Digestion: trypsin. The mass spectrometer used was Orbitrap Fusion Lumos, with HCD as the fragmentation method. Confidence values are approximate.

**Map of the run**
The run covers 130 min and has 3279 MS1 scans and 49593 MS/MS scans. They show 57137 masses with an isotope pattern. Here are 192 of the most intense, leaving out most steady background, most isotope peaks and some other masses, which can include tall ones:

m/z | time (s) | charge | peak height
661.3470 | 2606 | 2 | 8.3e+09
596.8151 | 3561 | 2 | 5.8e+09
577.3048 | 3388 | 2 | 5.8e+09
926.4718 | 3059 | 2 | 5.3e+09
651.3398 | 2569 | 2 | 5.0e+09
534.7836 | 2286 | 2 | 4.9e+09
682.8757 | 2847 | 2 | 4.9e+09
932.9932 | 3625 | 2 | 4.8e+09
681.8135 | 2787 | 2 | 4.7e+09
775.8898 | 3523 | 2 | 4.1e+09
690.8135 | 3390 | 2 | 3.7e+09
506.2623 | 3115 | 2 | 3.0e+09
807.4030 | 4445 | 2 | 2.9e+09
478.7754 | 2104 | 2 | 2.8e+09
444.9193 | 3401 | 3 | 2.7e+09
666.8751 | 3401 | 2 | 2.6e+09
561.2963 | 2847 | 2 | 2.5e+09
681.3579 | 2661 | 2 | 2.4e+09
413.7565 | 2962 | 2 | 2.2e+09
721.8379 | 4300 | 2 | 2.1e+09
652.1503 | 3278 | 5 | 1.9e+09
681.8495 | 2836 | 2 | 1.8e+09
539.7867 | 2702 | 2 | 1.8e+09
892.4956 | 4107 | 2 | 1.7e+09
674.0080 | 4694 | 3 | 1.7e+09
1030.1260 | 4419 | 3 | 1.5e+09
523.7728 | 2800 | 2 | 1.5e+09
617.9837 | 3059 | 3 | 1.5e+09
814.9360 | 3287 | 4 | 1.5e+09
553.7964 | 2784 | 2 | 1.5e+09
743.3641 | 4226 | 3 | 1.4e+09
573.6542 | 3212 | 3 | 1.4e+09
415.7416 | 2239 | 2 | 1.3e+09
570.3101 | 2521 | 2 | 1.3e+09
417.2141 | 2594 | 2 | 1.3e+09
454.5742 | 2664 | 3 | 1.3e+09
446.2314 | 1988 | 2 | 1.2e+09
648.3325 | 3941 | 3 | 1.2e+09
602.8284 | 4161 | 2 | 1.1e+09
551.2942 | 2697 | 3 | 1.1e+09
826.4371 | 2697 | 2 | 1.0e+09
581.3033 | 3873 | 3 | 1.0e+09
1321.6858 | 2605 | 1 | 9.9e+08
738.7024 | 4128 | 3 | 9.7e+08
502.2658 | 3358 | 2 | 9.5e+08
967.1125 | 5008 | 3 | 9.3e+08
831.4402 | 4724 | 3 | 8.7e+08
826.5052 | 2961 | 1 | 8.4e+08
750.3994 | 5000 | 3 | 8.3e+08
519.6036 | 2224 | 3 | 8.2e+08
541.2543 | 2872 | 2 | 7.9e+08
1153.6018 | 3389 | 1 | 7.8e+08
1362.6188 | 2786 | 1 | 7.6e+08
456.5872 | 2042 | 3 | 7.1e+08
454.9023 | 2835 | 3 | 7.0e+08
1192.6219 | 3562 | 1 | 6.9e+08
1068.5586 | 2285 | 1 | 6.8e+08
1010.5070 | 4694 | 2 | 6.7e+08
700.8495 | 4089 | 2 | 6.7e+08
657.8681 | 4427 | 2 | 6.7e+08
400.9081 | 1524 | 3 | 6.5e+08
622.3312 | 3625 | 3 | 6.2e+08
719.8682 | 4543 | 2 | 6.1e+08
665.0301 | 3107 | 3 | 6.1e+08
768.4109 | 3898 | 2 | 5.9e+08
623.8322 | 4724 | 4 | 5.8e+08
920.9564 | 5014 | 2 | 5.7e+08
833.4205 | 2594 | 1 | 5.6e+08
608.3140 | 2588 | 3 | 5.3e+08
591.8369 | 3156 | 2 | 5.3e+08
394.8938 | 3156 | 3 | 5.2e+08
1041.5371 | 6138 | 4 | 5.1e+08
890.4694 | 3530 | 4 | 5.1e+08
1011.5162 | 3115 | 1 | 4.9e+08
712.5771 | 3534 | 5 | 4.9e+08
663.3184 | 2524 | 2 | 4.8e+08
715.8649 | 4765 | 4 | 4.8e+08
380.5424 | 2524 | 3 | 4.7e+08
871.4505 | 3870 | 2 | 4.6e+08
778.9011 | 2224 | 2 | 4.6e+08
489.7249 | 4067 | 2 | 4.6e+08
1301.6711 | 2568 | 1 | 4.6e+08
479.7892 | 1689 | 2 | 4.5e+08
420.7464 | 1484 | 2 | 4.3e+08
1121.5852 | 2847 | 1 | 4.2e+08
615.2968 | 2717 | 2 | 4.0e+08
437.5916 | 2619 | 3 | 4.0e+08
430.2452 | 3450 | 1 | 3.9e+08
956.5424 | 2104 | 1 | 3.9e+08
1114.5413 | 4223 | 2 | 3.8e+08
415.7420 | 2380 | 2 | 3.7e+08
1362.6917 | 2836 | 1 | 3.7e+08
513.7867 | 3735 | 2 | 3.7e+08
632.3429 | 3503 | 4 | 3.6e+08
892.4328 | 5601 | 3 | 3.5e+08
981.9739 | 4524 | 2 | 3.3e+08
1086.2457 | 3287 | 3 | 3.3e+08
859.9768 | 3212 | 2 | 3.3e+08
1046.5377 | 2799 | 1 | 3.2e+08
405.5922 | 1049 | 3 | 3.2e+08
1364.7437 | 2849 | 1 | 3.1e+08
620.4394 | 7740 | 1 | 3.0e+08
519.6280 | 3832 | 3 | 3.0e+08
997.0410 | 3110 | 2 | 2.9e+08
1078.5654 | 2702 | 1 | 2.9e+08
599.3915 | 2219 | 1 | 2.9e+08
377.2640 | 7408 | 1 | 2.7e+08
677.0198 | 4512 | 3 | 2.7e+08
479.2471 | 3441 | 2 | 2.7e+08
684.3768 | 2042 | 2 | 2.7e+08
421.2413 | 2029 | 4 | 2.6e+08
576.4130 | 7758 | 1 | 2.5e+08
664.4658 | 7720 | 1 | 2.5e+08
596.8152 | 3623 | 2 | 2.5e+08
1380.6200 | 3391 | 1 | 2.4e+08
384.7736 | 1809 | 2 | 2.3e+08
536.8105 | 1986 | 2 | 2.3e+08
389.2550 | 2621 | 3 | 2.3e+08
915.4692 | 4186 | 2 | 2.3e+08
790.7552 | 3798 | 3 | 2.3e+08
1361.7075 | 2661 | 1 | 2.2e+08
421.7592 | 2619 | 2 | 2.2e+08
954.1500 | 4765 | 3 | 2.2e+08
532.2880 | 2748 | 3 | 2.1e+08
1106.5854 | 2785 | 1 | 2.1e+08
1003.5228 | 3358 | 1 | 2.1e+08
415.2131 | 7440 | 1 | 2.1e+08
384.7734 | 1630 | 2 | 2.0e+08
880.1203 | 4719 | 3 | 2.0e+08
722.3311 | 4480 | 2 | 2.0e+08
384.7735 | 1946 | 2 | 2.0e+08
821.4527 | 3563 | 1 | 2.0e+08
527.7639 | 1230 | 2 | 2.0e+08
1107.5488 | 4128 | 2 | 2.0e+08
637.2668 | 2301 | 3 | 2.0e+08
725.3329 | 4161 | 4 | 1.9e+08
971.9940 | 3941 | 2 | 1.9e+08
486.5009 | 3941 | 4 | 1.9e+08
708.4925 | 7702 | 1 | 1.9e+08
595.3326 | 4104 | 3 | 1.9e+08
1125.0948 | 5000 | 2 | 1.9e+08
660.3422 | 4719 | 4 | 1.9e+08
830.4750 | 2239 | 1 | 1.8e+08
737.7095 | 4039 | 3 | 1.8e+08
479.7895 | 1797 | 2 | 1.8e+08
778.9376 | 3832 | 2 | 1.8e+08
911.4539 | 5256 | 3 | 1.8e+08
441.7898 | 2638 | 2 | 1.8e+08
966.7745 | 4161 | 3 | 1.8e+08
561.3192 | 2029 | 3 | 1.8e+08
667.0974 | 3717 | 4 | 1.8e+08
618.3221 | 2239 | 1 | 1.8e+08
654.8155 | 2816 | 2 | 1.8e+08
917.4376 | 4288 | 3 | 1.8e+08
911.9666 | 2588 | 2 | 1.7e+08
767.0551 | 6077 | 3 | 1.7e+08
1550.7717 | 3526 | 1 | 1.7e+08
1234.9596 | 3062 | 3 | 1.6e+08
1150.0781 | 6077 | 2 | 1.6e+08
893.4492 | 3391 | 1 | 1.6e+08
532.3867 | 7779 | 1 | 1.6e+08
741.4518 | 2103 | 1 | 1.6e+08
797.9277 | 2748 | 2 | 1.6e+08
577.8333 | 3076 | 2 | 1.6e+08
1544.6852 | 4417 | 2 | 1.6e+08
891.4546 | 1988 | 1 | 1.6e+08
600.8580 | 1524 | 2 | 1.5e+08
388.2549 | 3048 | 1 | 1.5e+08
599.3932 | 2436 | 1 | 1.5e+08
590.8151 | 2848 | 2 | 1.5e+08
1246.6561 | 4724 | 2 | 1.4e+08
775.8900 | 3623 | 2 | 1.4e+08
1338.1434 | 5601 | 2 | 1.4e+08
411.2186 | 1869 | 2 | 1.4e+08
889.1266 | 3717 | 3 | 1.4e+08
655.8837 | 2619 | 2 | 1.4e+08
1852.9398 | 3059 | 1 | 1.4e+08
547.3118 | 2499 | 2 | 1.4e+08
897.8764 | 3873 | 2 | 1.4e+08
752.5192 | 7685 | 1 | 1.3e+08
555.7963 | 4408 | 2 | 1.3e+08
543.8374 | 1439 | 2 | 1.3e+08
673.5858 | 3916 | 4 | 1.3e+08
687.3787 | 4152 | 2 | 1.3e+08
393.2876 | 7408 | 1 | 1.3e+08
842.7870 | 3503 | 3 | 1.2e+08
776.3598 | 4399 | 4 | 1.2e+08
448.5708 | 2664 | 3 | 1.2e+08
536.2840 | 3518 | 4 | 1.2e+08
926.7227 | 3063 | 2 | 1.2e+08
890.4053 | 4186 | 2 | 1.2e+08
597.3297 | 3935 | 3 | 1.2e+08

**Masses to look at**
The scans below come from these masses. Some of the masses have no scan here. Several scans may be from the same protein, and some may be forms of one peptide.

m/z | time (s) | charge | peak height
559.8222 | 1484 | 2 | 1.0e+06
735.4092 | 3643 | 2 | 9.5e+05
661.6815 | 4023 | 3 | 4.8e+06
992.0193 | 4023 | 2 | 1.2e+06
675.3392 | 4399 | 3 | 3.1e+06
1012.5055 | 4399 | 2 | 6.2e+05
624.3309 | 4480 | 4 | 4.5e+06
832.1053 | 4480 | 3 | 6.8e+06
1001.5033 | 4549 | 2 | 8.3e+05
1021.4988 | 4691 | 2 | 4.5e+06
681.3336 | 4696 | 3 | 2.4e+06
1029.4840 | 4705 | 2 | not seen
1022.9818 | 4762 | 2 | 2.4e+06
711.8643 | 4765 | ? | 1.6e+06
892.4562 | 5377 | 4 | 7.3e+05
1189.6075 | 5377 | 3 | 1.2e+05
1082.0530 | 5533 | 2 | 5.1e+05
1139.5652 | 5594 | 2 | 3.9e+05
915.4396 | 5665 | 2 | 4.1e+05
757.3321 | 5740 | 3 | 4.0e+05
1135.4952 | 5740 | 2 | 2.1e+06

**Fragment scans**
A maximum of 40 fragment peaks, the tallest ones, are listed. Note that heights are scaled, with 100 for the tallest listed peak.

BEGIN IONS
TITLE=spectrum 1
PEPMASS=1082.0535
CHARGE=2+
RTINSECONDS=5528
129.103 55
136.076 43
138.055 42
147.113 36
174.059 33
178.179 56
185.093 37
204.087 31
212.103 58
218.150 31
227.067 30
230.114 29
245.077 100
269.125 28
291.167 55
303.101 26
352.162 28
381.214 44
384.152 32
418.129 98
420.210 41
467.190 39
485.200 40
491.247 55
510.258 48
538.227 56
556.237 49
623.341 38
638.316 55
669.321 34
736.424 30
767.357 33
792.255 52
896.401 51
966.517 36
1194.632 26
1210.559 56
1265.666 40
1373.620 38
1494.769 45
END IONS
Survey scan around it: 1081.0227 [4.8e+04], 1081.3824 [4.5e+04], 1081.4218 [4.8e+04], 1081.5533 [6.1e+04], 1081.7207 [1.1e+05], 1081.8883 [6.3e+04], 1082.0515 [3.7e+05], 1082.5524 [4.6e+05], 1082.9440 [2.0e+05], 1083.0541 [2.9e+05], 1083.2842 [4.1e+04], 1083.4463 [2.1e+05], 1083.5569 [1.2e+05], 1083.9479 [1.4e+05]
Peak annotations: 147.113 -> y1 +K, 218.150 -> y2 +A, 381.214 -> y3 +Y, 510.258 -> y4 +E, 623.341 -> y5 +I, 736.424 -> y6 +L, 966.517 -> y8 +TE, 1194.632 -> y10 +EV, 1265.666 -> y11 +A, 1494.769 -> y13 +TQ, 384.152 -> b4, 485.200 -> b5 +T, 556.237 -> b6 +A, 669.321 -> b7 +L, 129.103 -> y1-H2O, 467.190 -> b5-H2O, 538.227 -> b6-H2O, 185.093 -> a2, 212.103 -> internal PN, 230.114 -> internal TQ, 269.125 -> internal PNG, 136.076 -> Imm-Y
Potential peptides: {"DPNGTALTQAEVTELIEYAK": 0.99}

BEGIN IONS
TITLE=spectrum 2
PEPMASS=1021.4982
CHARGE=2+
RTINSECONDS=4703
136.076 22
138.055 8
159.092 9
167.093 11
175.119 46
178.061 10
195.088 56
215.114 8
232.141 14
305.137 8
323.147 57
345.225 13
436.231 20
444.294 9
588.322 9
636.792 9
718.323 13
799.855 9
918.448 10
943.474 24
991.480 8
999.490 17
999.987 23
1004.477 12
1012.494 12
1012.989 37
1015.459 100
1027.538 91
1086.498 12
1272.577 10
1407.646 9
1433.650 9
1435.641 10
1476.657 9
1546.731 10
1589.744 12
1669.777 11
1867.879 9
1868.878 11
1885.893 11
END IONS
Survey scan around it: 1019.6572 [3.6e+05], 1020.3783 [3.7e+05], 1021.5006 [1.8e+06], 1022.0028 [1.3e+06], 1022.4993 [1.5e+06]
Peak annotations: 175.119 -> y1 +R, 232.141 -> y2 +G, 345.225 -> y3 +L, 444.294 -> y4 +V, 1027.538 -> y8, 195.088 -> b2 +GH, 323.147 -> b3 +Q, 436.231 -> b4 +I, 1015.459 -> b9, 1086.498 -> b10 +A, 1272.577 -> b11 +W, 636.792 -> b11^2, 1435.641 -> b12 +Y, 718.323 -> b12^2, 799.855 -> b13^2 +Y, 1867.879 -> b16 +VLG, 215.114 -> y2-NH3, 1476.657 -> y12-NH3, 1589.744 -> y13-NH3, 305.137 -> b3-H2O, 167.093 -> a2, 1407.646 -> a12, 1012.494 -> prec-H2O^2, 1012.989 -> prec-NH3^2, 136.076 -> Imm-Y, 159.092 -> Imm-W, 1868.878 -> b16 isotope
Potential peptides: {"GHQILNTNDAWYYVLGR with a sodium ion in place of a proton (+21.982 Da); the site is not settled": 0.90}

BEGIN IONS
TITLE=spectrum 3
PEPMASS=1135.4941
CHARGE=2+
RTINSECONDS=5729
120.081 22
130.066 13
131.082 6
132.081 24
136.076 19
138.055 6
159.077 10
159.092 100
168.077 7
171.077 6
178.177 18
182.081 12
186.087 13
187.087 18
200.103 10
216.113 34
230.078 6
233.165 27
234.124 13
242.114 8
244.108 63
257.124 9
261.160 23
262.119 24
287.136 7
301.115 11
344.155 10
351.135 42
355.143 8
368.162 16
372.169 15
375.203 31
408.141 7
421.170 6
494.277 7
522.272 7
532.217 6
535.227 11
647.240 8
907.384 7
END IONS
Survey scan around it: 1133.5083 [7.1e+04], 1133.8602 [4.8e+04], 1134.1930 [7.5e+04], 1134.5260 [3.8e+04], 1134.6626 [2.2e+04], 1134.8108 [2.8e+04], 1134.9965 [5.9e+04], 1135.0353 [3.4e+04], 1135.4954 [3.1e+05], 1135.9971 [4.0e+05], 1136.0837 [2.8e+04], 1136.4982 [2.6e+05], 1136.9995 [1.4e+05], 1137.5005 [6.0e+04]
Peak annotations: 182.081 -> y1 +Y, 368.162 -> y2 +W, 261.160 -> b2 +IF, 375.203 -> b3 +N, 522.272 -> b4 +F, 907.384 -> b8-NH3, 233.165 -> a2, 494.277 -> a4, 257.124 -> internal AQG, 287.136 -> internal SAQ, 301.115 -> internal AND, 344.155 -> internal SAQG, 372.169 -> internal QGW, 408.141 -> internal DEY, 421.170 -> internal FGTD, 120.081 -> Imm-F, 136.076 -> Imm-Y, 159.092 -> Imm-W
Potential peptides: {"IFNFGTDEYANDATSAQGWY": 0.85, "none of these": 0.15}

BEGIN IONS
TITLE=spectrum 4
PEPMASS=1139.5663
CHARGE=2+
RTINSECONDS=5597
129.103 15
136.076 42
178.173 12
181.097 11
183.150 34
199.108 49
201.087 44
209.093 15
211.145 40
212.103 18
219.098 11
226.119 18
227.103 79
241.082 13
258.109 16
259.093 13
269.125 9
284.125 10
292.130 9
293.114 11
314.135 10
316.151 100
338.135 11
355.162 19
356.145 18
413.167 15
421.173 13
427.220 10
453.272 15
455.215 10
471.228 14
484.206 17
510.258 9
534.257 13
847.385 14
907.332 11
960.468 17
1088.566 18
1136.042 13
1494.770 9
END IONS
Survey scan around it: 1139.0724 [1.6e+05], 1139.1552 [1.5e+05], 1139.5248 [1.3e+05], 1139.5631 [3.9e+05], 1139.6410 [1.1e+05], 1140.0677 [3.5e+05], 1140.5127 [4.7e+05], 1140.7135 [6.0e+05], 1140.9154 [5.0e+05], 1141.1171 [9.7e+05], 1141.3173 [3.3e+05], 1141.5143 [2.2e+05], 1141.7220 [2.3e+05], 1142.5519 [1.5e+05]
Peak annotations: 510.258 -> y4, 1494.770 -> y13, 129.103 -> y1-H2O, 136.076 -> Imm-Y
Potential peptides: {"DDPNGTALTQAEVTELIEYAK": 0.60, "none of these": 0.40}

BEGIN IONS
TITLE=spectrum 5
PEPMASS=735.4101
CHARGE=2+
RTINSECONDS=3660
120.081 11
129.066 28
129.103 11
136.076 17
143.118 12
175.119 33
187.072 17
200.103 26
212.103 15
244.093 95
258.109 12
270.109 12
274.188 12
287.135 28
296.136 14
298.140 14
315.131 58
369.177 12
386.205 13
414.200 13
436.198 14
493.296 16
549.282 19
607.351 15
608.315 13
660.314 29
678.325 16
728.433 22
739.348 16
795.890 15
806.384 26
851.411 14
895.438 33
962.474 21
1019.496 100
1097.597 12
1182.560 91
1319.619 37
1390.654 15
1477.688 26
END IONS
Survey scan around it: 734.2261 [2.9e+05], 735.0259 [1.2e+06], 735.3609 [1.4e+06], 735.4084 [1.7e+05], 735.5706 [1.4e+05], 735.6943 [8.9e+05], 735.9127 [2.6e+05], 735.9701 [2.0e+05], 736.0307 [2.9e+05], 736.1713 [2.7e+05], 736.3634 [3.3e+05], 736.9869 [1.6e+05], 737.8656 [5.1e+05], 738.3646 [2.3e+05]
Peak annotations: 175.119 -> y1 +R, 728.433 -> y6, 493.296 -> y8^2 +TR, 607.351 -> y10^2 +VE, 1097.597 -> y9-NH3
Potential peptides: {"AANVETRPELITR": 0.75, "none of these": 0.25}

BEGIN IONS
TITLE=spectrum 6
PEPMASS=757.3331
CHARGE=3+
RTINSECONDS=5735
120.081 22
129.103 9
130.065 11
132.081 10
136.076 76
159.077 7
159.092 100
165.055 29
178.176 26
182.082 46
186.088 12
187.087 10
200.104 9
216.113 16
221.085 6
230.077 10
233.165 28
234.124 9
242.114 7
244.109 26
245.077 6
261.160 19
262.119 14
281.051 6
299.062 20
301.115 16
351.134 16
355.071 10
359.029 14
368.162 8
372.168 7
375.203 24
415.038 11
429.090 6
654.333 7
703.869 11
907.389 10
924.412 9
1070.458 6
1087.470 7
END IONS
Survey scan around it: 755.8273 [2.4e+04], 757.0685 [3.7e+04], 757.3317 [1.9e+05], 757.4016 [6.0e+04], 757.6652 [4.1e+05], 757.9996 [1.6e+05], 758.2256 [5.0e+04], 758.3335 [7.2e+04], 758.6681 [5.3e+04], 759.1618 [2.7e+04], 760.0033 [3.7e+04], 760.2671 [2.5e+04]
The same neutral mass as scan 3, in a different charge state and at about the same time. Shared peaks include that scan's b2, b3, y1 and y2.
Peak annotations: 182.082 -> y1 +Y, 368.162 -> y2 +W, 261.160 -> b2 +IF, 375.203 -> b3 +N, 924.412 -> b8, 1087.470 -> b9 +Y, 907.389 -> b8-NH3, 1070.458 -> b9-NH3, 233.165 -> a2, 159.077 -> internal GT, 186.088 -> internal AN, 200.104 -> internal AQ, 216.113 -> internal GW-CO, 230.077 -> internal ND, 234.124 -> internal FN-CO, 244.109 -> internal GW, 245.077 -> internal DE, 262.119 -> internal FN, 301.115 -> internal AND, 372.168 -> internal QGW, 120.081 -> Imm-F, 136.076 -> Imm-Y, 159.092 -> Imm-W
Potential peptides: {"IFNFGTDEYANDATSAQGWY": 0.90}

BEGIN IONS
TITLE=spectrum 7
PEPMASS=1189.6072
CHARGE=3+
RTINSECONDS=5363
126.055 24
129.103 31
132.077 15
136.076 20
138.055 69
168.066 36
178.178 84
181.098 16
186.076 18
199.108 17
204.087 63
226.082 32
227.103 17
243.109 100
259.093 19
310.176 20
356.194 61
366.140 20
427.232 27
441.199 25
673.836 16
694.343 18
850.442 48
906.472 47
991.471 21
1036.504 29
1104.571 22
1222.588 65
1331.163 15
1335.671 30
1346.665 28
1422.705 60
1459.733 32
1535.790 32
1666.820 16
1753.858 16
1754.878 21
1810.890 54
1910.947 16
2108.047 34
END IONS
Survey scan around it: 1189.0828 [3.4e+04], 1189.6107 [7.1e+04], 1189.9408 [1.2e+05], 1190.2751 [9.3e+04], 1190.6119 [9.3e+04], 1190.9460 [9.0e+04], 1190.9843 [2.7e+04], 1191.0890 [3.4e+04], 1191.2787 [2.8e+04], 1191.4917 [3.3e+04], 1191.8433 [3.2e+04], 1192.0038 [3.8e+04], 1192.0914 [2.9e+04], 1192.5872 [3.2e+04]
Peak annotations: 310.176 -> y2 +YK, 694.343 -> y6, 850.442 -> y7 +R, 1036.504 -> y9 +AD, 1222.588 -> y10 +W, 1335.671 -> y11 +I, 1422.705 -> y12 +S, 1535.790 -> y13 +L, 1666.820 -> y14 +M, 1753.858 -> y15 +S, 1810.890 -> y16 +G, 2108.047 -> y19 +PTV, 1331.163 -> y24^2, 243.109 -> b2 +NQ, 356.194 -> b3 +L, 427.232 -> b4 +A, 906.472 -> b8, 1346.665 -> b12, 673.836 -> b12^2, 1459.733 -> b13 +L, 129.103 -> y1-H2O, 226.082 -> b2-NH3, 181.098 -> internal PT-H2O, 199.108 -> internal PT, 227.103 -> internal PE, 441.199 -> internal PEVD, 136.076 -> Imm-Y
Potential peptides: {"NQLASTKYPEVDLPTVGSMLSIWADRPSAEYK": 0.99}

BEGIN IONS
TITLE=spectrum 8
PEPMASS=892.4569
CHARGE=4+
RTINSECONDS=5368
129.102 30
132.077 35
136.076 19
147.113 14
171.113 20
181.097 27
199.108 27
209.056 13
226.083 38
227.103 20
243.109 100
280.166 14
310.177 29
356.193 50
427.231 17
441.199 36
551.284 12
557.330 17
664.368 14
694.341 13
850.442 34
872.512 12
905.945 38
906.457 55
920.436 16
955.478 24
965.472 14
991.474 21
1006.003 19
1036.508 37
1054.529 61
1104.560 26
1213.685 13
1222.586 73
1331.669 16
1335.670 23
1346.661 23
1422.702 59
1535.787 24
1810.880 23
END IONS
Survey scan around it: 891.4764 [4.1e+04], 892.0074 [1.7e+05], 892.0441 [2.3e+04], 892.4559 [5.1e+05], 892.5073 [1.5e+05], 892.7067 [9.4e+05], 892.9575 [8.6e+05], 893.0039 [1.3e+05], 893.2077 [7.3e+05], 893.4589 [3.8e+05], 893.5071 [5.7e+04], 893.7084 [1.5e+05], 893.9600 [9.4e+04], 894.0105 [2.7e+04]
Same neutral mass as scan 7, in a different charge state and at about the same time. Recurring here: scan 7's y6, y7, y9, y10, y11, y12, y13 and y16.
Peak annotations: 147.113 -> y1 +K, 310.177 -> y2 +Y, 694.341 -> y6, 850.442 -> y7 +R, 965.472 -> y8 +D, 1036.508 -> y9 +A, 1222.586 -> y10 +W, 1335.670 -> y11 +I, 1422.702 -> y12 +S, 1535.787 -> y13 +L, 1810.880 -> y16 +GSM, 905.945 -> y16^2, 955.478 -> y17^2 +V, 1006.003 -> y18^2 +T, 1054.529 -> y19^2 +P, 243.109 -> b2 +NQ, 356.193 -> b3 +L, 427.231 -> b4 +A, 1346.661 -> b12, 129.102 -> y1-H2O, 226.083 -> b2-NH3, 171.113 -> internal PT-CO, 181.097 -> internal PT-H2O, 199.108 -> internal PT, 227.103 -> internal PE, 441.199 -> internal PEVD, 136.076 -> Imm-Y
Potential peptides: {"NQLASTKYPEVDLPTVGSMLSIWADRPSAEYK": 0.99}

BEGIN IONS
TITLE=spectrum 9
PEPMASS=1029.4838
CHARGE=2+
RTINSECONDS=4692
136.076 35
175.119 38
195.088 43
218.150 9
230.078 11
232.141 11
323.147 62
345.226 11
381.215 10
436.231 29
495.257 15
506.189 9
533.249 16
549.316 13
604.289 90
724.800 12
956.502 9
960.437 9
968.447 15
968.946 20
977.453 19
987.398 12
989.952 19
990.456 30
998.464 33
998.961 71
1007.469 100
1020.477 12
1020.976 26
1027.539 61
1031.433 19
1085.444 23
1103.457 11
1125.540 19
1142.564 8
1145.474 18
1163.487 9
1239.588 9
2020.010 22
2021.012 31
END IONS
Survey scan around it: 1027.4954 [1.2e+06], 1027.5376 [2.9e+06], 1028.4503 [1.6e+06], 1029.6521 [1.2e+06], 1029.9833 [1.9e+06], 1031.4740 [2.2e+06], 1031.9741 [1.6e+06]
Compared with scan 2, the neutral mass is about 15.97 Da heavier. Shared peaks include scan 2's b2, b3, b4, y1, y2, y3 and y8. Shifted by that mass: that scan's b9 to 1031.433.
Peak annotations: 175.119 -> y1 +R, 232.141 -> y2 +G, 345.226 -> y3 +L, 956.502 -> y7, 1027.539 -> y8 +A, 195.088 -> b2 +GH, 323.147 -> b3 +Q, 436.231 -> b4 +I, 549.316 -> b5 +L, 1031.433 -> b9, 1163.487 -> y9-NH3, 1085.444 -> b10-NH3, 1020.477 -> prec-H2O^2, 1020.976 -> prec-NH3^2, 136.076 -> Imm-Y
Potential peptides: {"GHQILNTNDAWYYVLGR with a calcium ion in place of two protons (+37.947 Da); the site is not settled": 0.90}

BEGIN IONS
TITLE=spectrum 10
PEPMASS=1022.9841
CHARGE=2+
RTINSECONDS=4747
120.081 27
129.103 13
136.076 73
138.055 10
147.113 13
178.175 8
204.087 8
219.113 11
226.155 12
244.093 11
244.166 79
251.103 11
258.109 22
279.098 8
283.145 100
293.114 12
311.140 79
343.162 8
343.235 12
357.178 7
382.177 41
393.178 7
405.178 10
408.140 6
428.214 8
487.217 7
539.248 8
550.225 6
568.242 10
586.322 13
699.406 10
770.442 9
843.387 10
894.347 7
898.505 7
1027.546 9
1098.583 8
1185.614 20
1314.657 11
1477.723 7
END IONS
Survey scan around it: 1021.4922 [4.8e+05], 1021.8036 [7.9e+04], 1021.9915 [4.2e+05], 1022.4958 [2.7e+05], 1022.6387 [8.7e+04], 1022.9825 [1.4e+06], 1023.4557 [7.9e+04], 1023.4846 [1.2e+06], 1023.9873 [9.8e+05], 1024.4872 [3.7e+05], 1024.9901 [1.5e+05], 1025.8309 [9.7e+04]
Peak annotations: 147.113 -> y1 +K, 244.166 -> y2 +P, 343.235 -> y3 +V, 586.322 -> y5 +NE, 699.406 -> y6 +L, 770.442 -> y7 +A, 898.505 -> y8 +Q, 1027.546 -> y9 +E, 1098.583 -> y10 +A, 1185.614 -> y11 +S, 1314.657 -> y12 +E, 1477.723 -> y13 +Y, 311.140 -> b2 +YF, 382.177 -> b3 +A, 568.242 -> b5 +AD, 129.103 -> y1-H2O, 226.155 -> y2-H2O, 283.145 -> a2, 219.113 -> internal FA, 244.093 -> internal NE, 251.103 -> internal DY-CO, 258.109 -> internal EQ, 279.098 -> internal DY, 293.114 -> internal YE, 343.162 -> internal NEV, 357.178 -> internal LNE, 405.178 -> internal FAAD, 408.140 -> internal DYE, 428.214 -> internal ALNE, 120.081 -> Imm-F, 136.076 -> Imm-Y
Potential peptides: {"YFAADYESAEQALNEVPK": 0.99}

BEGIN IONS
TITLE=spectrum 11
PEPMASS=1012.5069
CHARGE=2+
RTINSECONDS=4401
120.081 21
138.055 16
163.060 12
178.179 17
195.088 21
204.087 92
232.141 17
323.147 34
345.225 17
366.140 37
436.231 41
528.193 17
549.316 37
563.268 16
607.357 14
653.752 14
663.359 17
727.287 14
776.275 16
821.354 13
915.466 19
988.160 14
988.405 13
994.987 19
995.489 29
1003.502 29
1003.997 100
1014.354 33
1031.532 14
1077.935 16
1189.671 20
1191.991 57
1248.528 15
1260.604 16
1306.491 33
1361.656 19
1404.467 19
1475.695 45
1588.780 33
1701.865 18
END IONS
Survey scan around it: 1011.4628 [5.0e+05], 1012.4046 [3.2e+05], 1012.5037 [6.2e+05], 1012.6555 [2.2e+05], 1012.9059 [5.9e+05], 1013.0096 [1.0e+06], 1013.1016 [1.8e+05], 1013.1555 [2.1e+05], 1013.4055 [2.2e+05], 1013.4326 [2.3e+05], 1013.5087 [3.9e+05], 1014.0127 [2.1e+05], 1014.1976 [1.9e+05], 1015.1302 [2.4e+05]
Against scan 2, this peptide measures about 17.98 Da lighter. Recurring here: that scan's b2, b3, b4, y2 and y3.
Peak annotations: 232.141 -> y2 +GR, 345.225 -> y3 +L, 607.357 -> y5 +YV, 1031.532 -> y8 +AW[Trp->Kynurenin]Y, 1260.604 -> y10 +ND, 1361.656 -> y11 +T, 1475.695 -> y12 +N, 1588.780 -> y13 +L, 1701.865 -> y14 +I, 915.466 -> y15^2 +Q, 195.088 -> b2 +GH, 323.147 -> b3 +Q, 436.231 -> b4 +I, 549.316 -> b5 +L, 663.359 -> b6 +N, 1003.502 -> prec-H2O^2, 1003.997 -> prec-NH3^2
Potential peptides: {"GHQILNTNDAW[Trp->Kynurenin]YYVLGR": 0.85, "none of these": 0.15}

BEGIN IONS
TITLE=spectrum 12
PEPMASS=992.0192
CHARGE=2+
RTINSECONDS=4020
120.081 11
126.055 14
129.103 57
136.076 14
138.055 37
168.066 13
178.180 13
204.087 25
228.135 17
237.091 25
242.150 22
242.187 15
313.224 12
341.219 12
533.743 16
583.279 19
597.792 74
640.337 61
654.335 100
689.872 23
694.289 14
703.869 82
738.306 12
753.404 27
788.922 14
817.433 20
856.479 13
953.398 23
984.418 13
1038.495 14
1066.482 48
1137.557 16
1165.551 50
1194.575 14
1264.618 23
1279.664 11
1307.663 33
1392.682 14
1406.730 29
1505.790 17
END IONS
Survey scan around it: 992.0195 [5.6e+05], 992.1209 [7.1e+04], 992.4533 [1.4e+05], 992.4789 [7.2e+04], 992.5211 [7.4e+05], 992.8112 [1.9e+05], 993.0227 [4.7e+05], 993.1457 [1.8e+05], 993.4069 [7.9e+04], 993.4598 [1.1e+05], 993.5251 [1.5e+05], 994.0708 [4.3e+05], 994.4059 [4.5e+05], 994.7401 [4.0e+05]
Peak annotations: 237.091 -> y2 +MS, 242.187 -> b2 +KL, 1137.557 -> b11, 1194.575 -> b12 +G, 597.792 -> b12^2, 1307.663 -> b13 +L, 654.335 -> b13^2, 1406.730 -> b14 +V, 703.869 -> b14^2, 1505.790 -> b15 +V, 753.404 -> b15^2, 788.922 -> b16^2 +A, 817.433 -> b17^2 +G, 1279.664 -> a13, 228.135 -> internal VAG, 242.150 -> internal AGL, 341.219 -> internal AGLV
Potential peptides: {"KLPETGTHDSAGLVVAGLMS": 0.90}

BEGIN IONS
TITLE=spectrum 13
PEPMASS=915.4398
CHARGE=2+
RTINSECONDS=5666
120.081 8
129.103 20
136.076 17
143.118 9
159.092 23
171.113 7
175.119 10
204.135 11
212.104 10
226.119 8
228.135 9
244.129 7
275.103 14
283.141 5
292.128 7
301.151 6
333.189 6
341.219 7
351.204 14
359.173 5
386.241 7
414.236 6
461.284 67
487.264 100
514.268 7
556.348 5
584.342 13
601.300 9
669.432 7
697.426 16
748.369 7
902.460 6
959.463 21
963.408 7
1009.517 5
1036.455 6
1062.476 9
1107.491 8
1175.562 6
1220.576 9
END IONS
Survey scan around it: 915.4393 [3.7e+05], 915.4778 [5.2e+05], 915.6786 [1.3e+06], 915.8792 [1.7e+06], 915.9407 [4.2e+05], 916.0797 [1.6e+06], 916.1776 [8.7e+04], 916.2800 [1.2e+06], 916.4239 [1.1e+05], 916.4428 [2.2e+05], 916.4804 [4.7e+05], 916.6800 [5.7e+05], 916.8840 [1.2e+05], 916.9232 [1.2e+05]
Peak annotations: 292.128 -> y2 +WS, 963.408 -> b8, 1062.476 -> b9 +V, 1175.562 -> b10 +L, 120.081 -> Imm-F, 136.076 -> Imm-Y, 159.092 -> Imm-W
Potential peptides: {"DDVQFDKDVLISYWS": 0.75, "none of these": 0.25}

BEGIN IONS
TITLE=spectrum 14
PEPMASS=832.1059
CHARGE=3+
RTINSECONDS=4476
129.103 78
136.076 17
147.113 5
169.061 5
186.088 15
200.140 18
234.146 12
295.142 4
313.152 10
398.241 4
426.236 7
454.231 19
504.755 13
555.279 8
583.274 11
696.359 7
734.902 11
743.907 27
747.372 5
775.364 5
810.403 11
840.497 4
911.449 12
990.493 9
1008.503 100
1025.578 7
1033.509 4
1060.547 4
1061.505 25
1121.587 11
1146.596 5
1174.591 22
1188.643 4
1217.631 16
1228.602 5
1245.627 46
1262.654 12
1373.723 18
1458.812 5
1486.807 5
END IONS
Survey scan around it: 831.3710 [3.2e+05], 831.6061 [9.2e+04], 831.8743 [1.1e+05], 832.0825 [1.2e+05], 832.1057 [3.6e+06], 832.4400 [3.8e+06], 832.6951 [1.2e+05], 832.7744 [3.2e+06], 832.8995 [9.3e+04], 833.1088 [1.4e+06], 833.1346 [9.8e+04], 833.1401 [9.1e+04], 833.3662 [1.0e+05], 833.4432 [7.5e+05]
Peak annotations: 147.113 -> y1 +K, 234.146 -> y2 +S, 454.231 -> y4 +GY, 583.274 -> y5 +E, 696.359 -> y6 +L, 810.403 -> y7 +N, 911.449 -> y8 +T, 1008.503 -> y9 +P, 504.755 -> y9^2, 1121.587 -> y10 +I, 186.088 -> b2 +AN, 1061.505 -> b9, 1174.591 -> b10 +L, 1245.627 -> b11 +A, 1373.723 -> b12 +K, 1486.807 -> b13 +I, 743.907 -> b13^2, 129.103 -> y1-H2O, 990.493 -> y9-H2O, 1146.596 -> y20-NH3^2, 169.061 -> b2-NH3, 1228.602 -> b11-NH3, 734.902 -> b13-H2O^2, 1033.509 -> a9, 1217.631 -> a11, 1458.812 -> a13, 200.140 -> internal AK, 295.142 -> internal PTN-H2O, 313.152 -> internal PTN, 426.236 -> internal IPTN, 555.279 -> internal PTNLE, 136.076 -> Imm-Y
Potential peptides: {"ANYNALREELAKIPTNLEGYSK": 0.99}

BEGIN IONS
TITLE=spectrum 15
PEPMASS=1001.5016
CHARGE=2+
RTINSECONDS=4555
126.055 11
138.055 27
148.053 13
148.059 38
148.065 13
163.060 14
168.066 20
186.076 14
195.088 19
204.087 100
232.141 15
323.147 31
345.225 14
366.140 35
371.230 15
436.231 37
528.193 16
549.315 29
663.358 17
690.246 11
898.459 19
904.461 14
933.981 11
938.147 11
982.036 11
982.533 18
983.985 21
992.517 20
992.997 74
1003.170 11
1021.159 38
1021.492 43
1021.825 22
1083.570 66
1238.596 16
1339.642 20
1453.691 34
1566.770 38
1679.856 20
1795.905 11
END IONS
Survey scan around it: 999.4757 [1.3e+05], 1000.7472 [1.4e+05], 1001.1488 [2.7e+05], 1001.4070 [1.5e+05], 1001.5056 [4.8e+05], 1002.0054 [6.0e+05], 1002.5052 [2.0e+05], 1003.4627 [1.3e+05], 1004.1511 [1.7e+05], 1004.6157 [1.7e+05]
Compared with scan 11, this peptide measures about 22.01 Da lighter. Shared peaks include scan 11's b2, b3, b4, b5, b6, y2 and y3. Moved by the same mass: that scan's y10 to 1238.596, y11 to 1339.642, y12 to 1453.691, y13 to 1566.770, y14 to 1679.856.
Peak annotations: 232.141 -> y2 +GR, 345.225 -> y3 +L, 1238.596 -> y10, 1339.642 -> y11 +T, 1453.691 -> y12 +N, 1566.770 -> y13 +L, 1679.856 -> y14 +I, 904.461 -> y15^2 +Q, 195.088 -> b2 +GH, 323.147 -> b3 +Q, 436.231 -> b4 +I, 549.315 -> b5 +L, 663.358 -> b6 +N, 992.997 -> prec-NH3^2
Potential peptides: {"GHQILNTND[Dehydrated]AWYYVLGR": 0.80, "none of these": 0.20}

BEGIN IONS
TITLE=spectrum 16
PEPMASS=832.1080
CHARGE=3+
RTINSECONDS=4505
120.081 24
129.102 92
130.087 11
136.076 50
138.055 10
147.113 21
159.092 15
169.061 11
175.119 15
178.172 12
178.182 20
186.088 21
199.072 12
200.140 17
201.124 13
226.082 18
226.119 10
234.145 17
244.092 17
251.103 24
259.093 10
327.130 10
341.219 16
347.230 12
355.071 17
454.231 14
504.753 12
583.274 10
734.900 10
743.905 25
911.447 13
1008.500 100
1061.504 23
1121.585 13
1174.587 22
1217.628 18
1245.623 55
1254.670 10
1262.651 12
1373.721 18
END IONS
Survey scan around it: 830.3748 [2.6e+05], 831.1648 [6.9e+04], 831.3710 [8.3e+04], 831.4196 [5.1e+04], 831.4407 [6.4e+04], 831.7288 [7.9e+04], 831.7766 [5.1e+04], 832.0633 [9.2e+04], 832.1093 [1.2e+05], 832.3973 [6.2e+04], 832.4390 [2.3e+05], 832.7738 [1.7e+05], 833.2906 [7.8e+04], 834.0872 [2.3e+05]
Same precursor as scan 14 and at about the same time. Shared peaks include scan 14's y1, y2, y4, y5, y8, y9, y9^2 and y10.
Peak annotations: 147.113 -> y1 +K, 234.145 -> y2 +S, 454.231 -> y4 +GY, 583.274 -> y5 +E, 911.447 -> y8 +TNL, 1008.500 -> y9 +P, 504.753 -> y9^2, 1121.585 -> y10 +I, 186.088 -> b2 +AN, 1061.504 -> b9, 1174.587 -> b10 +L, 1245.623 -> b11 +A, 1373.721 -> b12 +K, 743.905 -> b13^2 +I, 129.102 -> y1-H2O, 130.087 -> y1-NH3, 169.061 -> b2-NH3, 734.900 -> b13-H2O^2, 1217.628 -> a11, 200.140 -> internal AK, 251.103 -> internal YS, 259.093 -> internal EE, 136.076 -> Imm-Y
Potential peptides: {"ANYNALREELAKIPTNLEGYSK": 0.99}

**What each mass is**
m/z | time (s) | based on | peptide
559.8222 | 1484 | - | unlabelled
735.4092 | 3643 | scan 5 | AANVETRPELITR (uncertain)
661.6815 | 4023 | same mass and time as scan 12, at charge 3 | KLPETGTHDSAGLVVAGLMS
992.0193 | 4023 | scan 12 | KLPETGTHDSAGLVVAGLMS
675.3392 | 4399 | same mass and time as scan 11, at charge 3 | GHQILNTNDAW[Trp->Kynurenin]YYVLGR
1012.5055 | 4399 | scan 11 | GHQILNTNDAW[Trp->Kynurenin]YYVLGR
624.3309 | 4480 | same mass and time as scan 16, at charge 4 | ANYNALREELAKIPTNLEGYSK
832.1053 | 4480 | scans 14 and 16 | ANYNALREELAKIPTNLEGYSK
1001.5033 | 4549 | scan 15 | GHQILNTND[Dehydrated]AWYYVLGR (uncertain)
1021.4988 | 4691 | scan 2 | GHQILNTNDAWYYVLGR with a sodium ion in place of a proton (+21.982 Da) (unlocalised)
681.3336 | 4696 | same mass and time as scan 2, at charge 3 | GHQILNTNDAWYYVLGR with a sodium ion in place of a proton (+21.982 Da); the site is not settled
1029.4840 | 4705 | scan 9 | GHQILNTNDAWYYVLGR and a calcium ion in place of two protons (+37.947 Da), position not fixed by the fragments
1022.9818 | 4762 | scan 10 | YFAADYESAEQALNEVPK
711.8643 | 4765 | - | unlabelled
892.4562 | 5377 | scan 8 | NQLASTKYPEVDLPTVGSMLSIWADRPSAEYK
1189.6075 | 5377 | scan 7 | NQLASTKYPEVDLPTVGSMLSIWADRPSAEYK
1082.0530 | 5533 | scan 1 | DPNGTALTQAEVTELIEYAK
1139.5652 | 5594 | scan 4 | DDPNGTALTQAEVTELIEYAK (uncertain)
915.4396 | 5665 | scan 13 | DDVQFDKDVLISYWS (uncertain)
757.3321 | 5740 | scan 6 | IFNFGTDEYANDATSAQGWY
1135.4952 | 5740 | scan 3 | IFNFGTDEYANDATSAQGWY